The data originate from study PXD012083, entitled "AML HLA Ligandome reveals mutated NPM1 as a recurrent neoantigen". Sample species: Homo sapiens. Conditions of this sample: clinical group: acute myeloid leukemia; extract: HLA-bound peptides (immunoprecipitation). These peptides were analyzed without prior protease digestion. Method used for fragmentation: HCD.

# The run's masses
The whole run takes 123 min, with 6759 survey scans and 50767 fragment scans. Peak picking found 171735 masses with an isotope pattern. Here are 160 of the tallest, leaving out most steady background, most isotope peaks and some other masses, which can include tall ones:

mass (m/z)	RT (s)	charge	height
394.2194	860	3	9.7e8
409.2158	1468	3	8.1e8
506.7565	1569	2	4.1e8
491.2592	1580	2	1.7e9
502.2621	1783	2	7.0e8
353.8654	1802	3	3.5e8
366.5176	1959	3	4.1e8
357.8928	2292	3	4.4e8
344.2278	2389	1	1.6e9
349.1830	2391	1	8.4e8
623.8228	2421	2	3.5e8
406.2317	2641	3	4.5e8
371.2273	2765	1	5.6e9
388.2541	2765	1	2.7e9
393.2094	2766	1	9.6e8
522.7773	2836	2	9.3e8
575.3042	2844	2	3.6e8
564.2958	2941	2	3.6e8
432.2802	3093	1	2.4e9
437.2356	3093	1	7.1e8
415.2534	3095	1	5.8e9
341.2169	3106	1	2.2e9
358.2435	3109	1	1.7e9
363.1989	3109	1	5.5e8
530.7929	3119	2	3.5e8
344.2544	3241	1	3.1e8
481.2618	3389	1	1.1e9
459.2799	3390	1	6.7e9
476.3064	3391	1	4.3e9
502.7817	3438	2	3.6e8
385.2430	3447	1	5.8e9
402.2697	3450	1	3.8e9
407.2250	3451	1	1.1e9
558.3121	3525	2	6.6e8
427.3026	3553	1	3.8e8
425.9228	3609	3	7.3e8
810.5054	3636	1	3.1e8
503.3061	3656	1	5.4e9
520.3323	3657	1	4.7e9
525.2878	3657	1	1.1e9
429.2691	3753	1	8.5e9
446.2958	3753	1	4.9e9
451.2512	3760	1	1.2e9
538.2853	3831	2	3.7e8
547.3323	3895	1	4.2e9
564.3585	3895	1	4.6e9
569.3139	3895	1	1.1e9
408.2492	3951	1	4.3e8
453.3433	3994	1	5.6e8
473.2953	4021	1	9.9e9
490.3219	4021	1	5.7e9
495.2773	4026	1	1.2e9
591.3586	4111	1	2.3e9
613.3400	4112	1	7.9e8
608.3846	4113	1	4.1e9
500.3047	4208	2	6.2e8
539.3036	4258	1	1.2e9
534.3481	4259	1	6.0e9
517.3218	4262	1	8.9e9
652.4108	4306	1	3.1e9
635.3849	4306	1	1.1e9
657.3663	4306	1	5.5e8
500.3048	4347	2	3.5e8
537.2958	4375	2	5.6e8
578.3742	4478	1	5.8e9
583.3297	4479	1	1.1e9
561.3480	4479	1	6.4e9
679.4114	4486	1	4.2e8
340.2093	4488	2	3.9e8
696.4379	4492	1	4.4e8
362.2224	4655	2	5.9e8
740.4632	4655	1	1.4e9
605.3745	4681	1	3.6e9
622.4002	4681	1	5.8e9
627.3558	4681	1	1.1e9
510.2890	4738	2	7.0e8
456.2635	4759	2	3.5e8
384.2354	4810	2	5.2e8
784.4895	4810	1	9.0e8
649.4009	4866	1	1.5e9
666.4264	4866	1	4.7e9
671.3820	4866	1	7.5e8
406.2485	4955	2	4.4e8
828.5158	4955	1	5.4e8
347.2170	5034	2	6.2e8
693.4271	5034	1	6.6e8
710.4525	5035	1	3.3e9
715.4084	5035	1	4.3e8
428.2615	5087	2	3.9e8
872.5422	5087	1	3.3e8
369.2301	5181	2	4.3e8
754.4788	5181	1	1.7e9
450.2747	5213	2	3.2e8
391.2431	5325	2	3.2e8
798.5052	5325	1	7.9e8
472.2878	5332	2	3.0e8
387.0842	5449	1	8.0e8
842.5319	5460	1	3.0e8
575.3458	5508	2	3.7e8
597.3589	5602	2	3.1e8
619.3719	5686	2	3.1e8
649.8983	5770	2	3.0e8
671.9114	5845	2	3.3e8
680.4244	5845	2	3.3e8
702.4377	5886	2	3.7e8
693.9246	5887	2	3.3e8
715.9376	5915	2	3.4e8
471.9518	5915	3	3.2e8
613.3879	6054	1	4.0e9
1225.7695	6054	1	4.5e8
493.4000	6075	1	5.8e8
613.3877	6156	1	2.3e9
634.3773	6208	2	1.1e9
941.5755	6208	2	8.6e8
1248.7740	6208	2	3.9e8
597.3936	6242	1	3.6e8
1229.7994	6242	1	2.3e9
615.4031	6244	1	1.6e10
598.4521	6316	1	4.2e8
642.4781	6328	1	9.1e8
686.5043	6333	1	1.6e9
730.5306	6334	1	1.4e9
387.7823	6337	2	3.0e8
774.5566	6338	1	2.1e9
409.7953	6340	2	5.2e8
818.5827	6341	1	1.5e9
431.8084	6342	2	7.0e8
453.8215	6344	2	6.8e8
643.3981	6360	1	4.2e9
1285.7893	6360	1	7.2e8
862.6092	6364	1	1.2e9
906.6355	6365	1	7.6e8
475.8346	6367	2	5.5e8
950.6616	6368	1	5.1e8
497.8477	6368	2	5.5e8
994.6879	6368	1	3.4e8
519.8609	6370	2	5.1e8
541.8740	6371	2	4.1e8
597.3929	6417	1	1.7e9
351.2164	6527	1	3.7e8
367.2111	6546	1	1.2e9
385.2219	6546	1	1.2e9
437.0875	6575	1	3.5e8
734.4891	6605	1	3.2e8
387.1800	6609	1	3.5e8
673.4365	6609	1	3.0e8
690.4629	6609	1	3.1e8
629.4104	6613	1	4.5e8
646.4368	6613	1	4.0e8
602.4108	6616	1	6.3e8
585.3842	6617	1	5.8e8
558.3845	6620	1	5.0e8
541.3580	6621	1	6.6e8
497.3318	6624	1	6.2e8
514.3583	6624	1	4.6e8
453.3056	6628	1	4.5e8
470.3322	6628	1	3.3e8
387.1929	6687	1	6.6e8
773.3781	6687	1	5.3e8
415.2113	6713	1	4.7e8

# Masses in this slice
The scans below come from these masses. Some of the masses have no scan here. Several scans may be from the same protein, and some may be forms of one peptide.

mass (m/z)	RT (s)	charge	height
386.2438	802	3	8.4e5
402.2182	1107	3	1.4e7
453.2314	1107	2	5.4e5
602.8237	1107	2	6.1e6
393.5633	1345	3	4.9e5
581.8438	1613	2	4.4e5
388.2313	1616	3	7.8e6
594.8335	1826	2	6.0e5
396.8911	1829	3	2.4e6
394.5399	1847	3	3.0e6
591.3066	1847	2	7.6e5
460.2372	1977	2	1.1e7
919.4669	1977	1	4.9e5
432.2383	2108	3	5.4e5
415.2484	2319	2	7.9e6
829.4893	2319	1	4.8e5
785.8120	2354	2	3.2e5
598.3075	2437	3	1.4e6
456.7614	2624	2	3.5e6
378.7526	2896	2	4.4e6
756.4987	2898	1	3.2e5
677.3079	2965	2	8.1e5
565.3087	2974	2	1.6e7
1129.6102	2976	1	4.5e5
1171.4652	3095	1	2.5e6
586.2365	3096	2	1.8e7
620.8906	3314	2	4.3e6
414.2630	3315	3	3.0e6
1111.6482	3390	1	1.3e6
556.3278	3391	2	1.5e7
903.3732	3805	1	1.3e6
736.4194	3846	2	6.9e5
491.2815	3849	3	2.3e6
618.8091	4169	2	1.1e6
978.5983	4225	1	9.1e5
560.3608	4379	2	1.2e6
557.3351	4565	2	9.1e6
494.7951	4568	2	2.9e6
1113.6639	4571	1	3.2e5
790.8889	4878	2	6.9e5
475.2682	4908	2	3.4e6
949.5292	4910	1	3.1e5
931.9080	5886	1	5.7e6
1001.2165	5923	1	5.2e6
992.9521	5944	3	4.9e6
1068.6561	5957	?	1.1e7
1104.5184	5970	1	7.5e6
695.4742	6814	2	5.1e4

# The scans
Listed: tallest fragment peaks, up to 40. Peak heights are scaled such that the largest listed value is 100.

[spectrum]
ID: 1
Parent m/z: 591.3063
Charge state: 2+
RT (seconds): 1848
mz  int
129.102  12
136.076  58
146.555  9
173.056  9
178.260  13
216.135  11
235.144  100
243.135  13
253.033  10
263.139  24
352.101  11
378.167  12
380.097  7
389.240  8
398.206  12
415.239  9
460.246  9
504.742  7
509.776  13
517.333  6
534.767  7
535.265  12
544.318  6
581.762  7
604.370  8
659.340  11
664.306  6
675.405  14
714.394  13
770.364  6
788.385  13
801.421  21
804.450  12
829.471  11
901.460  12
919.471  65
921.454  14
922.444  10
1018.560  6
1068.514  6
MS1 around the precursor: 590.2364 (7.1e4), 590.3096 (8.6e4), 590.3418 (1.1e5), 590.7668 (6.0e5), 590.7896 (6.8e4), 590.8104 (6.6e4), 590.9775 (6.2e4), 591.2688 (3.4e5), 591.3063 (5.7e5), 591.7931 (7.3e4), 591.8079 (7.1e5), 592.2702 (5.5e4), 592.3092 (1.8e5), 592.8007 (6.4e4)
Annotation:
235.144,a2
919.471,y8
136.076,immonium Y
263.139,b2
921.454,b8
675.405,y6
243.135,y2-H2O
509.776,y9 2+
378.167,b3
804.450,y7
901.460,y8-H2O
216.135,int(SK)
460.246,y8 2+
604.370,y5
389.240,y3
1018.560,y9
517.333,y4
Putative peptide: YVDEASKKEI
How sure: confident, 99%
Alternative assignments: none
From: Small ribosomal subunit protein uS9 (RPS16, P62249)

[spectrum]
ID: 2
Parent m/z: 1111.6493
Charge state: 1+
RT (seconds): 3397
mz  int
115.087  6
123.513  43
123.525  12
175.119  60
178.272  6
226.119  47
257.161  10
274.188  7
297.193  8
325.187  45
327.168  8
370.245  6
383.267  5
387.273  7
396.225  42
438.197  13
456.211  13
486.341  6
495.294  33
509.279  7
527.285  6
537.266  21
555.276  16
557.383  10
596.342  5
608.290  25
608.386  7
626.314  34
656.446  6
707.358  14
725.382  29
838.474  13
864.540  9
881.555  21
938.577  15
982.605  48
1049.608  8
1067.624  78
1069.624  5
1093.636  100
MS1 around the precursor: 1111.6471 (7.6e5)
Annotation:
1093.636,parent-H2O
175.119,y1
982.605,y9
226.119,int(PQ)
325.187,int(PQV)
396.225,int(PQVA)
626.314,b6
495.294,int(PQVAV)
725.382,b7
537.266,b5-H2O
881.555,y8
555.276,b5
456.211,b4
838.474,b8
557.383,y5
864.540,y8-NH3
327.168,int(TPQ)
387.273,y3
274.188,y2
486.341,y4
656.446,y6
527.285,a5
383.267,int(VAVI)
Putative peptide: ETPQVAVIVR
How sure: confident, 99%
Alternative assignments: none
From: Eukaryotic translation initiation factor 4 gamma 1 (EIF4G1, Q04637)

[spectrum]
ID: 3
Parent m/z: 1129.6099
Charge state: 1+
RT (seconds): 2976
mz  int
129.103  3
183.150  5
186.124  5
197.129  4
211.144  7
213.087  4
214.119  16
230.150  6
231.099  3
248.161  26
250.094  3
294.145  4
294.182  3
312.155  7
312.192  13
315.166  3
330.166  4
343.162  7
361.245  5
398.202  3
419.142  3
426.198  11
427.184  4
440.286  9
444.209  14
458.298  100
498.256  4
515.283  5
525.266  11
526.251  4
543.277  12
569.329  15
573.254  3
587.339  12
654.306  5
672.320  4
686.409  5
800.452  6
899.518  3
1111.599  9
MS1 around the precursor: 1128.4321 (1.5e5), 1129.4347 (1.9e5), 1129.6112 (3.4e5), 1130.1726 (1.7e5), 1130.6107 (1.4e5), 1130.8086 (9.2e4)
Annotation:
458.298,y4
248.161,y2
214.119,int(VN)
569.329,y5-H2O
444.209,b4
312.192,int(PLT)
587.339,y5
543.277,b5
525.266,b5-H2O
1111.599,parent-H2O
440.286,y4-H2O
343.162,int(NVE)
211.144,int(PL)
800.452,y7
230.150,y2-H2O
361.245,y3
654.306,b6-H2O
686.409,y6
186.124,int(VN-CO)
183.150,int(PL-CO)
515.283,a5
672.320,b6
526.251,b5-NH3
330.166,b3
129.103,y1-H2O
315.166,int(TVN)
231.099,b2
899.518,y8
294.182,int(PLT-H2O)
Putative peptide: ETVNVEPLTK
How sure: confident, 99%
Alternative assignments: none
From: Dynactin subunit 1 (DCTN1, Q14203)

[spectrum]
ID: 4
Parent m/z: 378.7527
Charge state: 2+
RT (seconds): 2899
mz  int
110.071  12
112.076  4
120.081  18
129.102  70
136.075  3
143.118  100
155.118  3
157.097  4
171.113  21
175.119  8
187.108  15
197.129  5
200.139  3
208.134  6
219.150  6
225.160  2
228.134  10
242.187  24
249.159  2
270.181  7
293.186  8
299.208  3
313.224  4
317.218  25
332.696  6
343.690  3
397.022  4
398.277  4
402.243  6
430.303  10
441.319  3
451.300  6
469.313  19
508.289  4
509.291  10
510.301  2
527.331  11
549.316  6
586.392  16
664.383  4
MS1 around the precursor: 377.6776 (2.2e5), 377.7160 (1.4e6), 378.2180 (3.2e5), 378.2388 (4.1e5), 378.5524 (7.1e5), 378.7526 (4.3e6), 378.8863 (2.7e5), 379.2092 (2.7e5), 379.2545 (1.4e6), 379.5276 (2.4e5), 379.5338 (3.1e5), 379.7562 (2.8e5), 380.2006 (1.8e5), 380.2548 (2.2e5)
Annotation:
143.118,a2
317.218,y3
171.113,b2
586.392,y6
228.134,b3
430.303,y4
270.181,int(GVI)
313.224,int(IKA)
398.277,int(GVIK)
299.208,y3-H2O
200.139,a3
Putative peptide: AVGVIKAV
How sure: likely, 75%
Alternative assignments: AVGVLKAV [unlikely, 20%]
These differ only by I and L, which have the same mass.
From: Elongation factor 1-alpha 1 (EEF1A1, P68104) (or a close relative)

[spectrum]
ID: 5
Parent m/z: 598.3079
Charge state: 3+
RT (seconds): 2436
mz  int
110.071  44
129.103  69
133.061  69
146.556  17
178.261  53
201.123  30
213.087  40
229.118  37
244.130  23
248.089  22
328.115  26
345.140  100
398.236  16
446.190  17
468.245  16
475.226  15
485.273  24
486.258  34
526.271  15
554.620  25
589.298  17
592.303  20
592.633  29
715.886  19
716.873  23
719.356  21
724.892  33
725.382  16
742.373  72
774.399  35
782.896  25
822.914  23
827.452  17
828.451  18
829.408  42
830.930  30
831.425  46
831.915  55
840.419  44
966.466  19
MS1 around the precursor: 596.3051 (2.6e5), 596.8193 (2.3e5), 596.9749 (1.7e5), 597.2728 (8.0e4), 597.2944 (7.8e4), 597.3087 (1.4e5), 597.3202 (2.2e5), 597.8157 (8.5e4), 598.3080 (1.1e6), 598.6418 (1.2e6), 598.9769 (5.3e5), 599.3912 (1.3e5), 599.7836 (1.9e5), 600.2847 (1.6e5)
Annotation:
345.140,y3
742.373,y7
133.061,y1
831.915,y15-NH3 2+
831.425,y15-H2O 2+
110.071,immonium H
840.419,y15 2+
829.408,y8
213.087,int(PD)
229.118,b2
774.399,y14-NH3 2+
486.258,b4
724.892,b13 2+
201.123,a2
830.930,b15 2+
592.633,parent-NH3 3+
328.115,y3-NH3
782.896,y14 2+
244.130,int(DK)
248.089,y2
592.303,parent-H2O 3+
715.886,b13-H2O 2+
966.466,y9
828.451,b7 isotope
827.452,b7
446.190,y4
468.245,b4-H2O
475.226,y9-NH3 2+
526.271,b9 2+
Putative peptide: IDKELIDHSPKATPDN
How sure: confident, 99%
Alternative assignments: none
From: NADH dehydrogenase [ubiquinone] 1 beta subcomplex subunit 5, mitochondrial (NDUFB5, O43674)

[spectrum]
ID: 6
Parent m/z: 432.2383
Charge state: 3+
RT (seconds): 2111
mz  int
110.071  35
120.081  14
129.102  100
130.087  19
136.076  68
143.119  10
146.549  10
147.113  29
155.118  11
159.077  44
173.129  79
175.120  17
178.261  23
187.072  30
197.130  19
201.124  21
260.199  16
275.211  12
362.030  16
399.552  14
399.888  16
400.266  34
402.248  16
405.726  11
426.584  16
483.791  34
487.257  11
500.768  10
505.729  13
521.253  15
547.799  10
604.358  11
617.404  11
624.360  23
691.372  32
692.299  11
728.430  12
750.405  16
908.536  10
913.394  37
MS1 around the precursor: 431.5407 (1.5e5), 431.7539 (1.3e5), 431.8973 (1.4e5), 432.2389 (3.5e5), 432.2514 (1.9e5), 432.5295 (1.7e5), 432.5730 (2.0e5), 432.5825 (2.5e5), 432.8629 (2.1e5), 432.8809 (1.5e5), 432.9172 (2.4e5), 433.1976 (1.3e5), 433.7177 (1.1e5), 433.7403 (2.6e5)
Annotation:
129.102,y1-H2O
173.129,a2
136.076,immonium Y
147.113,y1
201.124,b2
130.087,y1-NH3
728.430,y6-NH3
275.211,y2
617.404,y5
908.536,y7
547.799,y9 2+
Putative peptide: TVADYQQTIKK
How sure: confident, 99%
Alternative assignments: none
From: Dynactin subunit 1 (DCTN1, Q14203)

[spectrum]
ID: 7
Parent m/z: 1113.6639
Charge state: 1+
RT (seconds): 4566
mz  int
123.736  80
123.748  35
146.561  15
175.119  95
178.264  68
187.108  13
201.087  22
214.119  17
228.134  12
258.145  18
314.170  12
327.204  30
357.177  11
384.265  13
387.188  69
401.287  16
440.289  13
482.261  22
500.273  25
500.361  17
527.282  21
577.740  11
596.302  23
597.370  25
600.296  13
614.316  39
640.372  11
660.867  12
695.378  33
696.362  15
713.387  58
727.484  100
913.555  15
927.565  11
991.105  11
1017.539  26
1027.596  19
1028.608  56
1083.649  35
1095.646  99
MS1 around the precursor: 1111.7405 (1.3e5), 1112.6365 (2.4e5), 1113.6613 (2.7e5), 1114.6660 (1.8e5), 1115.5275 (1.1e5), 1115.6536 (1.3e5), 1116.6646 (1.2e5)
Annotation:
727.484,y6
1095.646,parent-H2O
175.119,y1
387.188,b4
713.387,b7
614.316,b6
695.378,b7-H2O
327.204,int(INV)
597.370,y5-NH3
500.273,b5
596.302,b6-H2O
201.087,int(AE)
482.261,b5-H2O
258.145,b3
214.119,int(NV)
500.361,y4
401.287,y3
696.362,b7-NH3
187.108,b2
440.289,int(INVL)
228.134,int(IN)
314.170,int(AEI)
927.565,y8
357.177,int(EIN)
Putative peptide: SVAEINVLIR
How sure: confident, 99%
Alternative assignments: none
From: Zinc finger and BTB domain-containing protein 12 (ZBTB12, Q9Y330)

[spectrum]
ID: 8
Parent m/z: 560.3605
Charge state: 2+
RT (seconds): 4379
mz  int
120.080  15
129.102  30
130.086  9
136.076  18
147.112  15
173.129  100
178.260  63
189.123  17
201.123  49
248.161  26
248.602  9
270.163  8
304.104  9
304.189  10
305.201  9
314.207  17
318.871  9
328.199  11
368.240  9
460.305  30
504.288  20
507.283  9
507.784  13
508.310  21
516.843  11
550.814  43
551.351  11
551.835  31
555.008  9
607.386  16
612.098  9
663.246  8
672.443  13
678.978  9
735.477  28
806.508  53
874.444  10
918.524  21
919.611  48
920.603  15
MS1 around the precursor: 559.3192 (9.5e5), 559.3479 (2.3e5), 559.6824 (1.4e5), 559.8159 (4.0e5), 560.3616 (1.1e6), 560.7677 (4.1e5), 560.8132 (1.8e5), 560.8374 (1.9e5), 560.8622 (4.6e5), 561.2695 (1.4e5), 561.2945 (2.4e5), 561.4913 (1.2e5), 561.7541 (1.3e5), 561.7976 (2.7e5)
Annotation:
173.129,a2
806.508,y7
201.123,b2
919.611,y8
460.305,y8 2+
129.102,y1-H2O
735.477,y6
248.161,y2
508.310,y4
314.207,b3
607.386,y5
147.112,y1
120.080,immonium F
516.843,y9 2+
551.351,parent-H2O 2+
304.189,y5 2+
368.240,y6 2+
130.086,y1-NH3
Putative peptide: SLLAKVFITK
How sure: confident, 99%
Alternative assignments: none
From: Non-homologous end-joining factor 1 (NHEJ1, Q9H9Q4)

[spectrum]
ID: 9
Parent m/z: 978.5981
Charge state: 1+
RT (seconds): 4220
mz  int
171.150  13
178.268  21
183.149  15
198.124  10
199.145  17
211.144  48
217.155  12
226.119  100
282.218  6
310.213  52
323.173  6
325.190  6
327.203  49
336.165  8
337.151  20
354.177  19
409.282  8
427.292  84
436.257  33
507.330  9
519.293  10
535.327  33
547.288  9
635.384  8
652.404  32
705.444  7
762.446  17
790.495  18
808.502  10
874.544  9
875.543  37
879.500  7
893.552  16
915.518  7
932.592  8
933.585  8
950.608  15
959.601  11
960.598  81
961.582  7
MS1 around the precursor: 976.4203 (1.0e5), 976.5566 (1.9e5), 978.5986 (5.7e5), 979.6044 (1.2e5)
Annotation:
427.292,y4
310.213,int(PLV)
327.203,b3
535.327,int(PQPLV)
436.257,int(PQPL)
652.404,y6
354.177,int(QPQ)
762.446,b7
199.145,b2
171.150,a2
217.155,y2
409.282,y4-H2O
323.173,int(PQP)
325.190,int(VQP)
Putative peptide: VVQPQPLVV
How sure: confident, 99%
Alternative assignments: none
From: Bromodomain-containing protein 4 (BRD4, O60885)

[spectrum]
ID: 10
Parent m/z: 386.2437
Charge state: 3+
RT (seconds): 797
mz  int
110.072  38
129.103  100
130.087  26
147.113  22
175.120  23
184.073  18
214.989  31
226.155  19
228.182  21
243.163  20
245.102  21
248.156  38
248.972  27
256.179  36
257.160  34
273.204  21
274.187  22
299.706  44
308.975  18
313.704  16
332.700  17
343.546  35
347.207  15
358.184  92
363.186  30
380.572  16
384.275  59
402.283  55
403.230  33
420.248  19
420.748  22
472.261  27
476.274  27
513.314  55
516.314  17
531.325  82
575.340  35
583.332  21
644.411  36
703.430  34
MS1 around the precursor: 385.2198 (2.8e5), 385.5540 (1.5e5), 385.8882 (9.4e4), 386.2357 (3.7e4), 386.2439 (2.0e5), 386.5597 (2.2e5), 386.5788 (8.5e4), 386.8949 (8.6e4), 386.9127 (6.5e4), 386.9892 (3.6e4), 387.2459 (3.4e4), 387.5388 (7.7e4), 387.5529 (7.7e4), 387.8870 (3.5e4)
Annotation:
129.103,y1-H2O
531.325,y4
384.275,b3
513.314,b4
402.283,y3
248.156,b4-H2O 2+
644.411,y5
256.179,b2
257.160,b4 2+
130.087,y1-NH3
147.113,y1
228.182,a2
380.572,parent-NH3 3+
313.704,b5 2+
Putative peptide: RVKELEVRK
How sure: confident, 99%
Alternative assignments: none
From: NADH dehydrogenase [ubiquinone] 1 beta subcomplex subunit 5, mitochondrial (NDUFB5, O43674)
Likely co-fragmented peptide: RSNPKVLSEK [z=3] - b3 358.184, y3 363.186, y4 476.274, y5 575.340, b5 583.332

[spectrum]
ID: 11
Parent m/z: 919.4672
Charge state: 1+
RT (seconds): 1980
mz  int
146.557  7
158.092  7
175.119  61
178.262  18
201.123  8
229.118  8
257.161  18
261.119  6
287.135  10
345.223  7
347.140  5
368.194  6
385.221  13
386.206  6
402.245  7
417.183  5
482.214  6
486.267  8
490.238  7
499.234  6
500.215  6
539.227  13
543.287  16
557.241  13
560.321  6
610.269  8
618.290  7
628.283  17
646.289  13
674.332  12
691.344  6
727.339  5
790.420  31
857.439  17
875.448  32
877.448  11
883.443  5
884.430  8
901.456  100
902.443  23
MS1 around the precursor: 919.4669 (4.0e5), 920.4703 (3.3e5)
Annotation:
901.456,parent-H2O
175.119,y1
790.420,y8
902.443,parent-NH3
628.283,b7-H2O
543.287,y6-NH3
557.241,b6-H2O
646.289,b7
385.221,y4-NH3
674.332,y7-NH3
287.135,int(GTGA)
229.118,b2
486.267,y5-NH3
201.123,a2
402.245,y4
618.290,a7
345.223,y3
691.344,y7
560.321,y6
500.215,b5-H2O
727.339,b8-H2O
347.140,int(MGTG)
417.183,b4
Putative peptide: EVMGTGAVR
How sure: confident, 99%
Alternative assignments: none
From: E3 ubiquitin-protein ligase RNF34 (RNF34, Q969K3)

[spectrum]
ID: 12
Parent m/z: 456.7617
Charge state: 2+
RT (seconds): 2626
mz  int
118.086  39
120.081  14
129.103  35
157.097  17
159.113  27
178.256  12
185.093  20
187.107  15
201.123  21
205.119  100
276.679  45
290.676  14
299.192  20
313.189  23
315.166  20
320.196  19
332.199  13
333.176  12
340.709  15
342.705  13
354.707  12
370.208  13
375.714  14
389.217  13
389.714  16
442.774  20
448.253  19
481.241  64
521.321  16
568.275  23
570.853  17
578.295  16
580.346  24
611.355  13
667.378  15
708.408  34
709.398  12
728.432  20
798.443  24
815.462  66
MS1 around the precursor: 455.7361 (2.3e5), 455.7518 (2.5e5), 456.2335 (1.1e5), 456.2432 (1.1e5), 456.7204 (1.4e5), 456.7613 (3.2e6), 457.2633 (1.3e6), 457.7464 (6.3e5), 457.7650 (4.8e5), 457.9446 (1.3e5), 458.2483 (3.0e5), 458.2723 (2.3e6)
Annotation:
205.119,y2
815.462,y8
118.086,y1
708.408,b7
798.443,y8-NH3
580.346,b6
313.189,b3
315.166,y3-H2O
185.093,b2
728.432,y7
448.253,parent-NH3 2+
157.097,a2
389.714,b8-NH3 2+
187.107,y2-H2O
290.676,b6 2+
389.217,b8-H2O 2+
370.208,b4
354.707,b7 2+
333.176,y3
Putative peptide: PSKGPLQSV
How sure: confident, 99%
Alternative assignments: none
From: Small ribosomal subunit protein uS9 (RPS16, P62249)

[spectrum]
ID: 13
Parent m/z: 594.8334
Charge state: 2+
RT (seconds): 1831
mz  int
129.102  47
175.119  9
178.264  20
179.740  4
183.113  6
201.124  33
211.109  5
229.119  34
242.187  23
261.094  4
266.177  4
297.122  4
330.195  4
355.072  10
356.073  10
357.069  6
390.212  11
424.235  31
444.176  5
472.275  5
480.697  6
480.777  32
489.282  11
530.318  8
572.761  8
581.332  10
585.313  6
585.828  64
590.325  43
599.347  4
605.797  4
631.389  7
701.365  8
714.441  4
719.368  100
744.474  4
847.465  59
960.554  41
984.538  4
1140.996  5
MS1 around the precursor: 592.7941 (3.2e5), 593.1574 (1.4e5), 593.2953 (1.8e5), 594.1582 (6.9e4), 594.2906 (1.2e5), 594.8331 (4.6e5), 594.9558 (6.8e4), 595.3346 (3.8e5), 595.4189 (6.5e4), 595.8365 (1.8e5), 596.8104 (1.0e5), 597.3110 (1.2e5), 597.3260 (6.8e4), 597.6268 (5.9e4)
Annotation:
719.368,y6
585.828,parent-H2O 2+
847.465,y7
590.325,y5
960.554,y8
229.119,b2
201.124,a2
480.777,y8 2+
424.235,y7 2+
242.187,int(LK)
390.212,y3
489.282,y4
581.332,b5-H2O
175.119,y1
701.365,y6-H2O
530.318,y9 2+
211.109,b2-H2O
472.275,int(LKET)
599.347,b5
Putative peptide: EVLKETVSQR
How sure: confident, 99%
Alternative assignments: none
From: Dynactin subunit 1 (DCTN1, Q14203)

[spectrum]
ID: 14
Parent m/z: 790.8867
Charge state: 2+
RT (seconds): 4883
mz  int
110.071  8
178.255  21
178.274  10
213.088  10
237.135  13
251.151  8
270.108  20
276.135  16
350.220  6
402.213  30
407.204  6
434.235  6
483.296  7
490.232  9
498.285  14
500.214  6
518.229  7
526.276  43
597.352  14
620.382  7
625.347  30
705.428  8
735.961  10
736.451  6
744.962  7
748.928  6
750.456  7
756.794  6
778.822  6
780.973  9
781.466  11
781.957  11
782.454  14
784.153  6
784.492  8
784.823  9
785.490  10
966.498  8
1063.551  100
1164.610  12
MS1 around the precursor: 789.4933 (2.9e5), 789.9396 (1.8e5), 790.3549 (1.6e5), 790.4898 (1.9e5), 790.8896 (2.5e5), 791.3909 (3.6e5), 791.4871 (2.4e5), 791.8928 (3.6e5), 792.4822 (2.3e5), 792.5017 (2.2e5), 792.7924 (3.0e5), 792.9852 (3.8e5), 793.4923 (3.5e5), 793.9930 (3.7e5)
Annotation:
1063.551,y10
270.108,b3
490.232,a5
966.498,y9
518.229,b5
434.235,y4
500.214,b5-H2O
Putative peptide: GPDFTPSFANLGRTT
How sure: probable, 90%
Alternative assignments: none
From: Eukaryotic translation initiation factor 4 gamma 1 (EIF4G1, Q04637)

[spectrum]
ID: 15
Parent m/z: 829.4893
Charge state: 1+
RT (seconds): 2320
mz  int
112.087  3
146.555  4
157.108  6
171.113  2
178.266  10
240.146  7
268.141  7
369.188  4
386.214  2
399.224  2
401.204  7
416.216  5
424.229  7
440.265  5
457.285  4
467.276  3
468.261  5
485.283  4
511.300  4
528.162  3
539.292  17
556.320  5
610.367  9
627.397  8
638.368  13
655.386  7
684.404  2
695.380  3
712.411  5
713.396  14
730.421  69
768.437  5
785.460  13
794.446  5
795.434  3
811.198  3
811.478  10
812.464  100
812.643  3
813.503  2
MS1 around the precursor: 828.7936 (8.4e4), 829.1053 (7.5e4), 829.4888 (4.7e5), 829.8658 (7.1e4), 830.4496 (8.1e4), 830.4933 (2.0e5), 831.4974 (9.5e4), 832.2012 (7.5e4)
Annotation:
812.464,parent-NH3
539.292,b5-NH3
638.368,b6-NH3
811.478,parent-H2O
627.397,a6
655.386,b6
468.261,b4-NH3
556.320,b5
712.411,b7
457.285,a4
485.283,b4
467.276,b4-H2O
695.380,b7-NH3
112.087,immonium R-NH3
386.214,b3
171.113,int(VA)
Putative peptide: RQTVAVGV
How sure: confident, 98%
Alternative assignments: none
From: Elongation factor 1-alpha 1 (EEF1A1, P68104) (or a close relative)

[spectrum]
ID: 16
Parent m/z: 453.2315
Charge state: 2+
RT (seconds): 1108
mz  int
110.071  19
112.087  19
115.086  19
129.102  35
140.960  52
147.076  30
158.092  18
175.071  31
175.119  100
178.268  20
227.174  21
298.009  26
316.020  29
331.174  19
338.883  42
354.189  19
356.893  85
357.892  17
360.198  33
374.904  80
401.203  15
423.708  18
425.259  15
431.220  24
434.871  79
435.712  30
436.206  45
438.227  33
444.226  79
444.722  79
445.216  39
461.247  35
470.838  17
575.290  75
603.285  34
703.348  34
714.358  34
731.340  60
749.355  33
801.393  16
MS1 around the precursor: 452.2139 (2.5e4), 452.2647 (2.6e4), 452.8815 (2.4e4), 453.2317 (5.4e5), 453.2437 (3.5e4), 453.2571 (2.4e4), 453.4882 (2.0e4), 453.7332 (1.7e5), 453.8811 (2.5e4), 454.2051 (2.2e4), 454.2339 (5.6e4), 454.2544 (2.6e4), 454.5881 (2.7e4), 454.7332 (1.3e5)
Annotation:
175.119,y1
444.226,parent-H2O 2+
444.722,parent-NH3 2+
575.290,y5
731.340,b7
445.216,b4
461.247,y4
703.348,a7
714.358,y6-NH3
603.285,b6
360.198,y3
175.071,b2
147.076,a2
112.087,immonium R-NH3
331.174,b3
158.092,y1-NH3
801.393,y7-NH3
401.203,y7-NH3 2+
Putative peptide: SSRNTGQR
How sure: confident, 99%
Alternative assignments: none
From: Small ribosomal subunit protein uS2B (RPSA2, A0A8I5KQE6) (or a close relative)

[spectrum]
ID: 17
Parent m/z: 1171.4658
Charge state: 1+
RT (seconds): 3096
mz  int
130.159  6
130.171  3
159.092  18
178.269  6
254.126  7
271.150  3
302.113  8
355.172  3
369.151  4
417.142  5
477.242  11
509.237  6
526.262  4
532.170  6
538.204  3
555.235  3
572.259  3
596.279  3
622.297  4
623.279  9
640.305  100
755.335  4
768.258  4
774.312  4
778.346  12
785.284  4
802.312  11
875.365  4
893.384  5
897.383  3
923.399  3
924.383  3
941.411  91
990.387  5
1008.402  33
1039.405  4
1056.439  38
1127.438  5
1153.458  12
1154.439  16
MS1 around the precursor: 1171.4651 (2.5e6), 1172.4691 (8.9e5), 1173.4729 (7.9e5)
Annotation:
640.305,y5
941.411,y7
1056.439,y8
159.092,immonium W
1154.439,parent-NH3
1153.458,parent-H2O
802.312,b6
623.279,y5-NH3
302.113,int(DW)
532.170,b4
509.237,y4-NH3
990.387,b8
417.142,b3
526.262,y4
785.284,b6-NH3
755.335,y6
622.297,y5-H2O
774.312,a6
1039.405,y8-NH3
271.150,int(NR)
924.383,y7-NH3
923.399,y7-H2O
572.259,int(WDNR)
Putative peptide: DDWDNRTSY
How sure: confident, 99%
Alternative assignments: none
From: Lysine-specific demethylase 5B (KDM5B, Q9UGL1)

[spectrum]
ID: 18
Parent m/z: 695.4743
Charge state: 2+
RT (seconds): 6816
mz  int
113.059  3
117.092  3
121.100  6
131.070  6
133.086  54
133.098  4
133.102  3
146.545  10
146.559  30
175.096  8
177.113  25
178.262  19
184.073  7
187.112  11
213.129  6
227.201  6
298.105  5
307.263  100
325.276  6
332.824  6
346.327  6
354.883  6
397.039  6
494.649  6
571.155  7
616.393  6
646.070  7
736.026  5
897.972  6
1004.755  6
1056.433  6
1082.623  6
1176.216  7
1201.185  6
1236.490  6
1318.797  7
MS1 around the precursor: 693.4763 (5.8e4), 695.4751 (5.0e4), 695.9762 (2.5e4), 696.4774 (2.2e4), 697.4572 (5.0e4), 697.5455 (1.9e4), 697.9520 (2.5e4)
Annotation: nothing assigned
Putative peptide: unidentified

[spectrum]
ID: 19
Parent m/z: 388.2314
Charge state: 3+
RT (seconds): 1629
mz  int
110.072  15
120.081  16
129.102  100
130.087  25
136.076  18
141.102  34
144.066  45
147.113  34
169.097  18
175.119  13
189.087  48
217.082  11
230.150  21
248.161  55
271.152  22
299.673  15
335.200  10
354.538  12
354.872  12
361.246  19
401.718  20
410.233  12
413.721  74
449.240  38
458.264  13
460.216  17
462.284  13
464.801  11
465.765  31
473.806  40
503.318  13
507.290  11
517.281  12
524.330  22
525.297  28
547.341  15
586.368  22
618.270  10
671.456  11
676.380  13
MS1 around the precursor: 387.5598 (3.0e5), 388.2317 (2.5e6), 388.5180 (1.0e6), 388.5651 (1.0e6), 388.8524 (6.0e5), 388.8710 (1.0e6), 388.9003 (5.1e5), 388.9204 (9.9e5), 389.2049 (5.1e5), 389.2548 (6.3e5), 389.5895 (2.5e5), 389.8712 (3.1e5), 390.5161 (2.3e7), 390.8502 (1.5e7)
Annotation:
129.102,y1-H2O
248.161,y2
189.087,a2
473.806,y8 2+
147.113,y1
130.087,y1-NH3
524.330,y9 2+
230.150,y2-H2O
361.246,y3
460.216,b4
458.264,b8 2+
217.082,b2
464.801,y8-H2O 2+
Putative peptide: DTSRLTKITK
How sure: confident, 99%
Alternative assignments: none
From: Eukaryotic translation initiation factor 4 gamma 1 (EIF4G1, Q04637)

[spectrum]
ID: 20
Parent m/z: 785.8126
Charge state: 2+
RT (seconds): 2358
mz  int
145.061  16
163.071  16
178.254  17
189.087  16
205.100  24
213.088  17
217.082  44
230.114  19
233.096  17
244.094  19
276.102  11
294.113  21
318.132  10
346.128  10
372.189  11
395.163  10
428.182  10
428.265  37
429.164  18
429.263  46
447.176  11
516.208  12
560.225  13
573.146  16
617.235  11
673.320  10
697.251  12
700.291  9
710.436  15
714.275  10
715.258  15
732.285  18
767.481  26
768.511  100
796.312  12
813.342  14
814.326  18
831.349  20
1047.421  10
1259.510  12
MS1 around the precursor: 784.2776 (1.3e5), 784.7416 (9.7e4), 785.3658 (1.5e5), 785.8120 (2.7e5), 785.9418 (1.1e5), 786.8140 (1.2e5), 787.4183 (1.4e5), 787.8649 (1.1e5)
Annotation:
217.082,b2
205.100,int(TM-CO)
294.113,y3
831.349,b8
230.114,int(TQ)
814.326,b8-NH3
732.285,b7
429.164,b4-NH3
233.096,int(TM)
145.061,y2-H2O
189.087,a2
163.071,y2
715.258,b7-NH3
813.342,b8-H2O
560.225,b5
1259.510,b12-H2O
276.102,y3-H2O
447.176,int(SEET)
428.182,b4-H2O
714.275,b7-H2O
1047.421,b10
395.163,y4
318.132,b3
346.128,int(SEE)
Putative peptide: SETQNGDVSEETMGS
How sure: confident, 99%
Alternative assignments: none
From: ATP-dependent RNA helicase DDX18 (DDX18, Q9NVP1)

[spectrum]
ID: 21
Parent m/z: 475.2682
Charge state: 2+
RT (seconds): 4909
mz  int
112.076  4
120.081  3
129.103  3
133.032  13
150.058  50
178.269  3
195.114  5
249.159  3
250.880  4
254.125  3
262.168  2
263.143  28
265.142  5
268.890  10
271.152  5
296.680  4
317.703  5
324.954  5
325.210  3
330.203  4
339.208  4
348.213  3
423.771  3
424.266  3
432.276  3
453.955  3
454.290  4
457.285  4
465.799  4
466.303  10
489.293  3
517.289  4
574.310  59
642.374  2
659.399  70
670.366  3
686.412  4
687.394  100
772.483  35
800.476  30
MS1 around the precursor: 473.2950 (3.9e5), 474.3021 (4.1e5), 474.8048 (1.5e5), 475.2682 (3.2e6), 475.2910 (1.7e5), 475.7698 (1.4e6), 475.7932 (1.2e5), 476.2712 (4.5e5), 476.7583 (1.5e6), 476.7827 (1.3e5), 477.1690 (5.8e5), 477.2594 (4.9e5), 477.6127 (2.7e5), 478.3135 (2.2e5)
Annotation:
687.394,b6
659.399,a6
574.310,b5
150.058,y1
772.483,a7
800.476,b7
263.143,y2
271.152,b2
517.289,b4
489.293,a4
254.125,b2-NH3
670.366,b6-NH3
120.081,immonium F
Putative peptide: NRFVGILM
How sure: confident, 99%
Alternative assignments: none
From: Transmembrane 9 superfamily member 4 (TM9SF4, Q92544)

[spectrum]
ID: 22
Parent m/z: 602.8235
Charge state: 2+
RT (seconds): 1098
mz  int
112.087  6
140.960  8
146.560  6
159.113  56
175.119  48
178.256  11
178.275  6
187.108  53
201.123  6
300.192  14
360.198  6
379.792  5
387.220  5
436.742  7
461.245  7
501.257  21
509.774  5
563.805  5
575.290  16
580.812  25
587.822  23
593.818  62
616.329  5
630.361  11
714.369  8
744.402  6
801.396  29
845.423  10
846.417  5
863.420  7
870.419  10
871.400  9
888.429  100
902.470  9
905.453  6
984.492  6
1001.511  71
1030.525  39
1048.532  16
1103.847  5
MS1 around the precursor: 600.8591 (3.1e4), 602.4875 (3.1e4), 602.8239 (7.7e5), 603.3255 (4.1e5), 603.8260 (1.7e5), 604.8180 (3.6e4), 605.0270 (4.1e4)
Against scan 16, this peptide measures about 299.18 Da heavier. The peaks in common include scan 16's y1, y3, y4 and y5. Moved by the same mass: scan 16's b3 to 630.361 (b6 here), b4 to 744.402 (b7 here), b6 to 902.470 (b9 here), b7 to 1030.525 (b10 here).
Annotation:
888.429,y8-NH3
1001.511,y9-NH3
593.818,parent-H2O 2+
159.113,a2
187.108,b2
175.119,y1
1030.525,b10
801.396,y7-NH3
501.257,y9-NH3 2+
575.290,y5
300.192,b3
630.361,b6
902.470,b9
714.369,y6-NH3
461.245,y4
360.198,y3
112.087,immonium R-NH3
744.402,b7
201.123,int(IS)
905.453,y8
509.774,y9 2+
387.220,b4
Putative peptide: SVISSRNTGQR
How sure: confident, 99%
Alternative assignments: none
From: Small ribosomal subunit protein uS2B (RPSA2, A0A8I5KQE6) (or a close relative)

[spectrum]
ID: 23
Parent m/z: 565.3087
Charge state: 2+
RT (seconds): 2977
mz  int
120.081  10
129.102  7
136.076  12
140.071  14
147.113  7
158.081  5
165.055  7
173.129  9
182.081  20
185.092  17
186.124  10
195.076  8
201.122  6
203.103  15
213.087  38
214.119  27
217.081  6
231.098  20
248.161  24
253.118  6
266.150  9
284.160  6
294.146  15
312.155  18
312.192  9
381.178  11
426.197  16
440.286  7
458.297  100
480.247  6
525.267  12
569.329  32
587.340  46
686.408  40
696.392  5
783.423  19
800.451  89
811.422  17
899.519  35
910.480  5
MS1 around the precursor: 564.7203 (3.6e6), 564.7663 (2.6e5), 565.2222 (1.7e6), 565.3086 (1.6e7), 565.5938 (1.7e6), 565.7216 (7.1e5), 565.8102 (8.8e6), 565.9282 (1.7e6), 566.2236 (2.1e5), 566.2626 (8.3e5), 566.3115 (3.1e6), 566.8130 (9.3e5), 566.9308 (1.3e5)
The same neutral mass as scan 3, in a different charge state and at about the same time. Recurring here: scan 3's b2, y2, y4, y5, y6, y7 and y8.
Annotation:
458.297,y4
800.451,y7
587.340,y5
686.408,y6
213.087,b2-H2O
899.519,y8
569.329,y5-H2O
214.119,int(VN)
248.161,y2
231.098,b2
783.423,y7-NH3
312.155,b3-H2O
426.197,b4-H2O
203.103,a2
525.267,b5-H2O
186.124,int(VN-CO)
173.129,int(TV-CO)
312.192,int(PLT)
129.102,y1-H2O
147.113,y1
440.286,y4-H2O
201.122,int(TV)
Putative peptide: ETVNVEPLTK
How sure: confident, 99%
Alternative assignments: none
From: Dynactin subunit 1 (DCTN1, Q14203)

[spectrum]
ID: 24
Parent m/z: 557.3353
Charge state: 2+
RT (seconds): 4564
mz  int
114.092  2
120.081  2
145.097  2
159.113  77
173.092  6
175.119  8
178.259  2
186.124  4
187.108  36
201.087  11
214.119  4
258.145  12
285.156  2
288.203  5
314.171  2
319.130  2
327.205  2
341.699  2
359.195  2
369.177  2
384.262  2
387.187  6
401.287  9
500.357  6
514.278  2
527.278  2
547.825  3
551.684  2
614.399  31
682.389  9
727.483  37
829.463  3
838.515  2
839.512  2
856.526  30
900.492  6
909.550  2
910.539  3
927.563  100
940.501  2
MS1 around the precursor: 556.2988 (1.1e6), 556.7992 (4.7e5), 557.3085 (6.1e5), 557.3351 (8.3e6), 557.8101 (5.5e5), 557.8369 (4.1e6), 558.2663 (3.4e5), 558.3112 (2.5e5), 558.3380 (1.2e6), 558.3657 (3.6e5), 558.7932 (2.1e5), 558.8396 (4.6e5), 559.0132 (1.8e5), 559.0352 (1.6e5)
Same neutral mass as scan 7, in a different charge state and at about the same time. Recurring here: that scan's b2, b3, b4, y1, y3, y4, y6 and y8.
Annotation:
927.563,y8
159.113,a2
727.483,y6
187.108,b2
614.399,y5
856.526,y7
258.145,b3
201.087,int(AE)
401.287,y3
175.119,y1
173.092,int(AE-CO)
500.357,y4
387.187,b4
288.203,y2
186.124,int(NV-CO)
214.119,int(NV)
910.539,y8-NH3
839.512,y7-H2O isotope
314.171,int(AEI)
327.205,int(INV)
838.515,y7-H2O
359.195,a4
909.550,y8-H2O
369.177,b4-H2O
384.262,y3-NH3
Putative peptide: SVAEINVLIR
How sure: confident, 99%
Alternative assignments: none
From: Zinc finger and BTB domain-containing protein 12 (ZBTB12, Q9Y330)

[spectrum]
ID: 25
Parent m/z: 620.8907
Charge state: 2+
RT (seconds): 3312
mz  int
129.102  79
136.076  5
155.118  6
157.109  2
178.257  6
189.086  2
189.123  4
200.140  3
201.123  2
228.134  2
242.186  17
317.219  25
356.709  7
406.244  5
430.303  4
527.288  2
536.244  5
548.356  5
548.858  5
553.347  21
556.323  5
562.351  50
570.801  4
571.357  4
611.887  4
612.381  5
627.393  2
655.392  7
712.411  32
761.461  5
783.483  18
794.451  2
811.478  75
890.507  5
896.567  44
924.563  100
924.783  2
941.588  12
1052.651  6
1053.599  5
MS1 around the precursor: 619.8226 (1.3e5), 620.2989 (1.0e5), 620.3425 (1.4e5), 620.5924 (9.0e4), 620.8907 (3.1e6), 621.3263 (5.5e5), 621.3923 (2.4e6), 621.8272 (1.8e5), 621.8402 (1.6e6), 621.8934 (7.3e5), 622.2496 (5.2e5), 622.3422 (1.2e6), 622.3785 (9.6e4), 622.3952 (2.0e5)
Relative to scan 15, this peptide measures about 411.28 Da heavier. The peaks in common include scan 15's b5, b6 and b7.
Annotation:
924.563,b9
811.478,b8
562.351,b11 2+
896.567,a9
712.411,b7
317.219,y3
553.347,b11-H2O 2+
783.483,a8
242.186,int(IK)
356.709,b7 2+
655.392,b6
1052.651,b10
556.323,b5
406.244,b8 2+
612.381,parent-NH3 2+
611.887,parent-H2O 2+
189.123,y2
430.303,y4
200.140,int(KA)
627.393,a6
794.451,b8-NH3
228.134,int(AVG)
201.123,int(TV)
Putative peptide: RQTVAVGVIKAV
How sure: confident, 99%
Alternative assignments: none
From: Elongation factor 1-alpha 1 (EEF1A1, P68104) (or a close relative)

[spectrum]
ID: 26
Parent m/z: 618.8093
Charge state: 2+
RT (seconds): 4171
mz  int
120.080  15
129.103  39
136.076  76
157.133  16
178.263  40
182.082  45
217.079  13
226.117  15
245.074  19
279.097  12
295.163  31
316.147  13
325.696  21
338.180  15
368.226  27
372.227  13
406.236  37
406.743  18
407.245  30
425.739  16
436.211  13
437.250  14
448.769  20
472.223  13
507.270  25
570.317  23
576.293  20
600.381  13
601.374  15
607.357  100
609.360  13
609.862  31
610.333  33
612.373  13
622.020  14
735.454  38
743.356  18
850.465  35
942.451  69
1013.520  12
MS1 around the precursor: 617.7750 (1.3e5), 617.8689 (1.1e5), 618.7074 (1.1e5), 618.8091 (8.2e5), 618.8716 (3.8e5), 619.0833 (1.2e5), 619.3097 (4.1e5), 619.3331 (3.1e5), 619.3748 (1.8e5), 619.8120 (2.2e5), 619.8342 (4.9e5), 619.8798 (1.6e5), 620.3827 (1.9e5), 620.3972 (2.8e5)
Annotation:
607.357,y5
136.076,immonium Y
942.451,b8
182.082,y1
295.163,y2
245.074,b2
743.356,b6
217.079,a2
436.211,b7 2+
Putative peptide: DEQKELQALY
How sure: confident, 99%
Alternative assignments: none
From: Eukaryotic translation initiation factor 4 gamma 1 (EIF4G1, Q04637)

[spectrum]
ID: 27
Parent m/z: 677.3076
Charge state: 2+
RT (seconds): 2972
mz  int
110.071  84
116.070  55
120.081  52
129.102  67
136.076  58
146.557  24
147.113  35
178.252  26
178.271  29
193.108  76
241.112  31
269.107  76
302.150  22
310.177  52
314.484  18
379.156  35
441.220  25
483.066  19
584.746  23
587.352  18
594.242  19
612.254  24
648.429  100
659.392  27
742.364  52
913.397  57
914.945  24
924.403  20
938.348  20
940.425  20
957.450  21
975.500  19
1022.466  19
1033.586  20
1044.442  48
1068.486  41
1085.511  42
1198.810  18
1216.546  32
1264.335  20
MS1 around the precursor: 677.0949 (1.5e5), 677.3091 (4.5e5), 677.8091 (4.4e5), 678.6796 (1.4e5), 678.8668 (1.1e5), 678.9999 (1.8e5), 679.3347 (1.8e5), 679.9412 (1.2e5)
Annotation:
110.071,immonium H
269.107,b2
129.102,y1-H2O
136.076,immonium Y
913.397,b8
120.081,immonium F
310.177,y2
742.364,y6
1044.442,b9
1085.511,y9
1068.486,y9-NH3
379.156,b3-H2O
147.113,y1
1216.546,y10
241.112,a2
441.220,y3
612.254,b5
302.150,int(PGF)
957.450,y8
940.425,y8-NH3
594.242,b5-H2O
Putative peptide: HMQNTPGFMYK
How sure: confident, 99%
Alternative assignments: none
From: ATP-dependent RNA helicase DDX18 (DDX18, Q9NVP1)

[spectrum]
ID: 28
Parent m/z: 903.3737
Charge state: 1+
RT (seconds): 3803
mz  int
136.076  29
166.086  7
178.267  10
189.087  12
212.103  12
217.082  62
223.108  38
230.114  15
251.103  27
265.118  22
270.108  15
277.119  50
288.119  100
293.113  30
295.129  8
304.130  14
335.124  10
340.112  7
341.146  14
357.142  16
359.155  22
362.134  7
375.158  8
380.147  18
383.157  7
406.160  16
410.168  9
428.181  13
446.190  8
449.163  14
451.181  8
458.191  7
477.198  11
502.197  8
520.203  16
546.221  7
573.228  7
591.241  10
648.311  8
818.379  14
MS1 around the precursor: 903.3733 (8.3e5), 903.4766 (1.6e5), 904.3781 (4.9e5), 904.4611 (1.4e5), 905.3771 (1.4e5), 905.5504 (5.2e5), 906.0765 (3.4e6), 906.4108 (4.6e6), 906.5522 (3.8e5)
Annotation:
288.119,b3
217.082,b2
277.119,y2-H2O
223.108,int(SY-CO)
293.113,int(YE)
136.076,immonium Y
251.103,int(SY)
359.155,b4
265.118,int(YE-CO)
380.147,int(SYE)
230.114,int(AAS)
341.146,b4-H2O
428.181,b5-H2O
212.103,int(AAS-H2O)
189.087,a2
591.241,b6-H2O
446.190,b5
295.129,y2
451.181,int(ASYE)
166.086,y1
362.134,int(SYE-H2O)
458.191,y3
Putative peptide: SEAASYEF
How sure: confident, 99%
Alternative assignments: none
From: Developmentally-regulated GTP-binding protein 2 (DRG2, P55039)

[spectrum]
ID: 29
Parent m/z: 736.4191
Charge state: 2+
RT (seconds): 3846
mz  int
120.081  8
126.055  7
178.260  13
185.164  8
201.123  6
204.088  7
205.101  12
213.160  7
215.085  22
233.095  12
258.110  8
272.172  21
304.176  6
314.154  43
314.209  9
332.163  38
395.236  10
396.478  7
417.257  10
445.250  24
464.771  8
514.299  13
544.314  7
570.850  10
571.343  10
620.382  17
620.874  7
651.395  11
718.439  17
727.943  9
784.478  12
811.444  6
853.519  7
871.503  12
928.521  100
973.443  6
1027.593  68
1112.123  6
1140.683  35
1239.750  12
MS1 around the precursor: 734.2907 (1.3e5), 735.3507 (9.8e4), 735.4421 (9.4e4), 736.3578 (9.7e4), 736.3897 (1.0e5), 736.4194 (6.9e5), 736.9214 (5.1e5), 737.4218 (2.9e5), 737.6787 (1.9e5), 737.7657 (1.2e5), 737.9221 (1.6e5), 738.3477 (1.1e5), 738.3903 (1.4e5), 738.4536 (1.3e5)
Annotation:
928.521,y9
1027.593,y10
314.154,b3-H2O
332.163,b3
1140.683,y11
445.250,b4
215.085,b2-H2O
620.382,y12 2+
514.299,y10 2+
784.478,y7
233.095,b2
871.503,y8
1239.750,y12
205.101,a2
570.850,y11 2+
417.257,a4
314.209,int(TVL)
464.771,y9 2+
213.160,y2-H2O
544.314,b5
201.123,int(TV)
Putative peptide: MTVLVGSPRKDGLV
How sure: probable, 90%
Alternative assignments: none
From: Galactokinase (GALK1, P51570)

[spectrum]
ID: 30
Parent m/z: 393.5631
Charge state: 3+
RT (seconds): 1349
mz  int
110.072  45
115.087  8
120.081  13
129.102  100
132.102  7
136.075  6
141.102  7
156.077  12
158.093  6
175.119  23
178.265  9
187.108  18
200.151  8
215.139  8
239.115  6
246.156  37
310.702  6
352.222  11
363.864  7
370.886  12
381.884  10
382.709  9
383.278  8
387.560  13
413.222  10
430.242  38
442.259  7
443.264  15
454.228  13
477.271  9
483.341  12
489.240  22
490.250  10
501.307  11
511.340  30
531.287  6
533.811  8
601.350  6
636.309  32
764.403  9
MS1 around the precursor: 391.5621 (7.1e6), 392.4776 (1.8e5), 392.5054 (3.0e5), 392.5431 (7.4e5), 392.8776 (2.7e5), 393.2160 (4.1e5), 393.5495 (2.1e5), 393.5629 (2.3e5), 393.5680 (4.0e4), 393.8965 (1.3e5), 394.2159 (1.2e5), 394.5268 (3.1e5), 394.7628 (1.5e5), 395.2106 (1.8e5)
Annotation:
110.072,immonium H
430.242,y4
246.156,y2
511.340,b4
175.119,y1
387.560,parent-H2O 3+
483.341,a4
413.222,y4-NH3
383.278,b3
531.287,y5
158.093,y1-NH3
Putative peptide: RLLQHTPSAR
How sure: confident, 99%
Alternative assignments: none
From: Uncharacterized protein LINC03040 (LINC03040, Q8N319)

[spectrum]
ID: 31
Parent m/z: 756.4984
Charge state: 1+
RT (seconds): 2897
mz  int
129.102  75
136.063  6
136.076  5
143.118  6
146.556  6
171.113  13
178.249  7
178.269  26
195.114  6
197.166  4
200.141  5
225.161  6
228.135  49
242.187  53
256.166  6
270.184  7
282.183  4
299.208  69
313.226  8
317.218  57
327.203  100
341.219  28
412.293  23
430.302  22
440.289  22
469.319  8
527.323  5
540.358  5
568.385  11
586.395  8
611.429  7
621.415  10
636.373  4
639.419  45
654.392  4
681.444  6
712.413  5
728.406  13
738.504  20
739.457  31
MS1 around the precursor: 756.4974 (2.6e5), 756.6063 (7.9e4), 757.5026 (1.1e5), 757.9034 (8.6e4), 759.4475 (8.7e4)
Compared with scan 25, this peptide measures about 484.28 Da lighter. Shared peaks include scan 25's y3 and y4. Shifted by that mass: that scan's b6 to 171.113 (b2 here), b7 to 228.135 (b3 here), b8 to 327.203 (b4 here), b9 to 440.289 (b5 here), b10 to 568.385 (b6 here).
Annotation:
327.203,b4
299.208,y3-H2O
317.218,y3
242.187,int(IK)
228.135,b3
639.419,b7
412.293,y4-H2O
440.289,b5
430.302,y4
171.113,b2
568.385,b6
621.415,b7-H2O
313.226,int(IKA)
586.395,y6
270.184,int(GVI)
256.166,int(VGV)
143.118,a2
200.141,a3
Putative peptide: AVGVIKAV
How sure: likely, 75%
Alternative assignments: AVGVLKAV [unlikely, 20%]
These differ only by I and L, which have the same mass.
From: Elongation factor 1-alpha 1 (EEF1A1, P68104) (or a close relative)

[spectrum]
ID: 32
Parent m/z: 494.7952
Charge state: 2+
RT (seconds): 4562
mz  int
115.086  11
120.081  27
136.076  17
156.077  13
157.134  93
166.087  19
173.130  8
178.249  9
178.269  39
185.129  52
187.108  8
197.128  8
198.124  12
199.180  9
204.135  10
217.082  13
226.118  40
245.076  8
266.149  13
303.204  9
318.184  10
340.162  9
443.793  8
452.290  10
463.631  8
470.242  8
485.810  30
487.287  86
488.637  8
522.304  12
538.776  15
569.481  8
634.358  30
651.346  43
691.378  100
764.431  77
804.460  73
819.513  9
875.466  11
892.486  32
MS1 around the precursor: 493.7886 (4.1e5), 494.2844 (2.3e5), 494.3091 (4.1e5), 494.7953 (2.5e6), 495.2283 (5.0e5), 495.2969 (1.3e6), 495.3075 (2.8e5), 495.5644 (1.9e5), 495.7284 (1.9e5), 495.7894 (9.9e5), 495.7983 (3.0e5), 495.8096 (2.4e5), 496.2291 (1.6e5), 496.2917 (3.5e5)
Annotation:
691.378,y7
157.134,a2
487.287,y5
804.460,y8
185.129,b2
634.358,y6
120.081,immonium F
204.135,y2
318.184,int(IGF)
303.204,y3
187.108,y2-NH3
Putative peptide: ALIGFPSVGK
How sure: confident, 99%
Alternative assignments: none
From: Developmentally-regulated GTP-binding protein 2 (DRG2, P55039)

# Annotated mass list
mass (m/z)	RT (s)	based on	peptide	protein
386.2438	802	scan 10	RVKELEVRK	NDUFB5
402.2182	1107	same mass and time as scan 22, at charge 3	SVISSRNTGQR	RPSA2 (or a close relative)
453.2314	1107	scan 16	SSRNTGQR	RPSA2 (or a close relative)
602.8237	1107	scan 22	SVISSRNTGQR	RPSA2 (or a close relative)
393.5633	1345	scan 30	RLLQHTPSAR	LINC03040
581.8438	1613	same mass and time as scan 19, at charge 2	DTSRLTKITK	EIF4G1
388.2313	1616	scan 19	DTSRLTKITK	EIF4G1
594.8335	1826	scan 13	EVLKETVSQR	DCTN1
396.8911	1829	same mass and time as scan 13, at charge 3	EVLKETVSQR	DCTN1
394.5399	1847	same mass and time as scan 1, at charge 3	YVDEASKKEI	RPS16
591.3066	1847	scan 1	YVDEASKKEI	RPS16
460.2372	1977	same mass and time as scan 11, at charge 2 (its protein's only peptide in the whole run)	EVMGTGAVR	RNF34 (rests on one peptide)
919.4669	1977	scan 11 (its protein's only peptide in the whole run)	EVMGTGAVR	RNF34 (rests on one peptide)
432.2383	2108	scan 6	TVADYQQTIKK	DCTN1
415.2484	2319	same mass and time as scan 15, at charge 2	RQTVAVGV	EEF1A1 (or a close relative)
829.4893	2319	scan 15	RQTVAVGV	EEF1A1 (or a close relative)
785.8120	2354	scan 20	SETQNGDVSEETMGS	DDX18
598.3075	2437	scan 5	IDKELIDHSPKATPDN	NDUFB5
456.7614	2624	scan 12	PSKGPLQSV	RPS16
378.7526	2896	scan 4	AVGVIKAV (I or L uncertain)	EEF1A1 (or a close relative)
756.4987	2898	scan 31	AVGVIKAV (I or L uncertain)	EEF1A1 (or a close relative)
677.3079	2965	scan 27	HMQNTPGFMYK	DDX18
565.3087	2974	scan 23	ETVNVEPLTK	DCTN1
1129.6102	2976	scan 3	ETVNVEPLTK	DCTN1
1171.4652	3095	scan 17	DDWDNRTSY	KDM5B
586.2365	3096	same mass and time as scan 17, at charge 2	DDWDNRTSY	KDM5B
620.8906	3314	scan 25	RQTVAVGVIKAV	EEF1A1 (or a close relative)
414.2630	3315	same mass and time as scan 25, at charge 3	RQTVAVGVIKAV	EEF1A1 (or a close relative)
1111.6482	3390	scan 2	ETPQVAVIVR	EIF4G1
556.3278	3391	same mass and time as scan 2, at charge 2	ETPQVAVIVR	EIF4G1
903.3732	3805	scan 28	SEAASYEF	DRG2
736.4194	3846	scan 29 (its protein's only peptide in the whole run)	MTVLVGSPRKDGLV	GALK1 (rests on one peptide)
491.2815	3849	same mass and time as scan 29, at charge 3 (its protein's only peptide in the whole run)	MTVLVGSPRKDGLV	GALK1 (rests on one peptide)
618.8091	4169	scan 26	DEQKELQALY	EIF4G1
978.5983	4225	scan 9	VVQPQPLVV	BRD4
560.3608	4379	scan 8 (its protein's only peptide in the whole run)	SLLAKVFITK	NHEJ1 (rests on one peptide)
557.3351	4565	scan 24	SVAEINVLIR	ZBTB12
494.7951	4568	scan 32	ALIGFPSVGK	DRG2
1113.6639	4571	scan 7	SVAEINVLIR	ZBTB12
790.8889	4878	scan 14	GPDFTPSFANLGRTT	EIF4G1
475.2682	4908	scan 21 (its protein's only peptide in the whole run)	NRFVGILM	TM9SF4 (rests on one peptide)
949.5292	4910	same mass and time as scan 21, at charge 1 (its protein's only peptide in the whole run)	NRFVGILM	TM9SF4 (rests on one peptide)
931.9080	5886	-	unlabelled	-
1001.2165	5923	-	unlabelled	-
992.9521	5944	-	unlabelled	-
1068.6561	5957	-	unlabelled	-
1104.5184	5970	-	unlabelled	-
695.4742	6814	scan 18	unlabelled	-

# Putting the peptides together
- Scans 1 and 12: 2 peptides of Small ribosomal subunit protein uS9 (RPS16, P62249). These scans cover residues 2-10 and 99-108 of its 146 residues.
- Scans 2, 14, 19 and 26: 4 peptides of Eukaryotic translation initiation factor 4 gamma 1 (EIF4G1, Q04637). These scans cover residues 222-231, 663-677, 1065-1074 and 1517-1526 of its 1599 residues.
- Scans 3, 6, 13 and 23: 3 peptides of Dynactin subunit 1 (DCTN1, Q14203). These scans cover residues 509-519, 713-722 and 1205-1214 of its 1278 residues.
- Scans 4, 15, 25 and 31: 3 peptides of Elongation factor 1-alpha 1 (EEF1A1, P68104). These scans cover residues 430-441 of its 462 residues. Each could also come from a close relative.
- Scans 5 and 10: 2 peptides of NADH dehydrogenase [ubiquinone] 1 beta subcomplex subunit 5, mitochondrial (NDUFB5, O43674). These scans cover residues 150-158 and 174-189 of its 189 residues.
- Scans 16 and 22: 2 peptides of Small ribosomal subunit protein uS2B (RPSA2, A0A8I5KQE6). These scans cover residues 75-85 of its 295 residues. Each could also come from a close relative.
- Scans 20 and 27: 2 peptides of ATP-dependent RNA helicase DDX18 (DDX18, Q9NVP1). These scans cover residues 36-50 and 315-325 of its 670 residues.
- Scans 28 and 32: 2 peptides of Developmentally-regulated GTP-binding protein 2 (DRG2, P55039). These scans cover residues 66-75 and 87-94 of its 364 residues.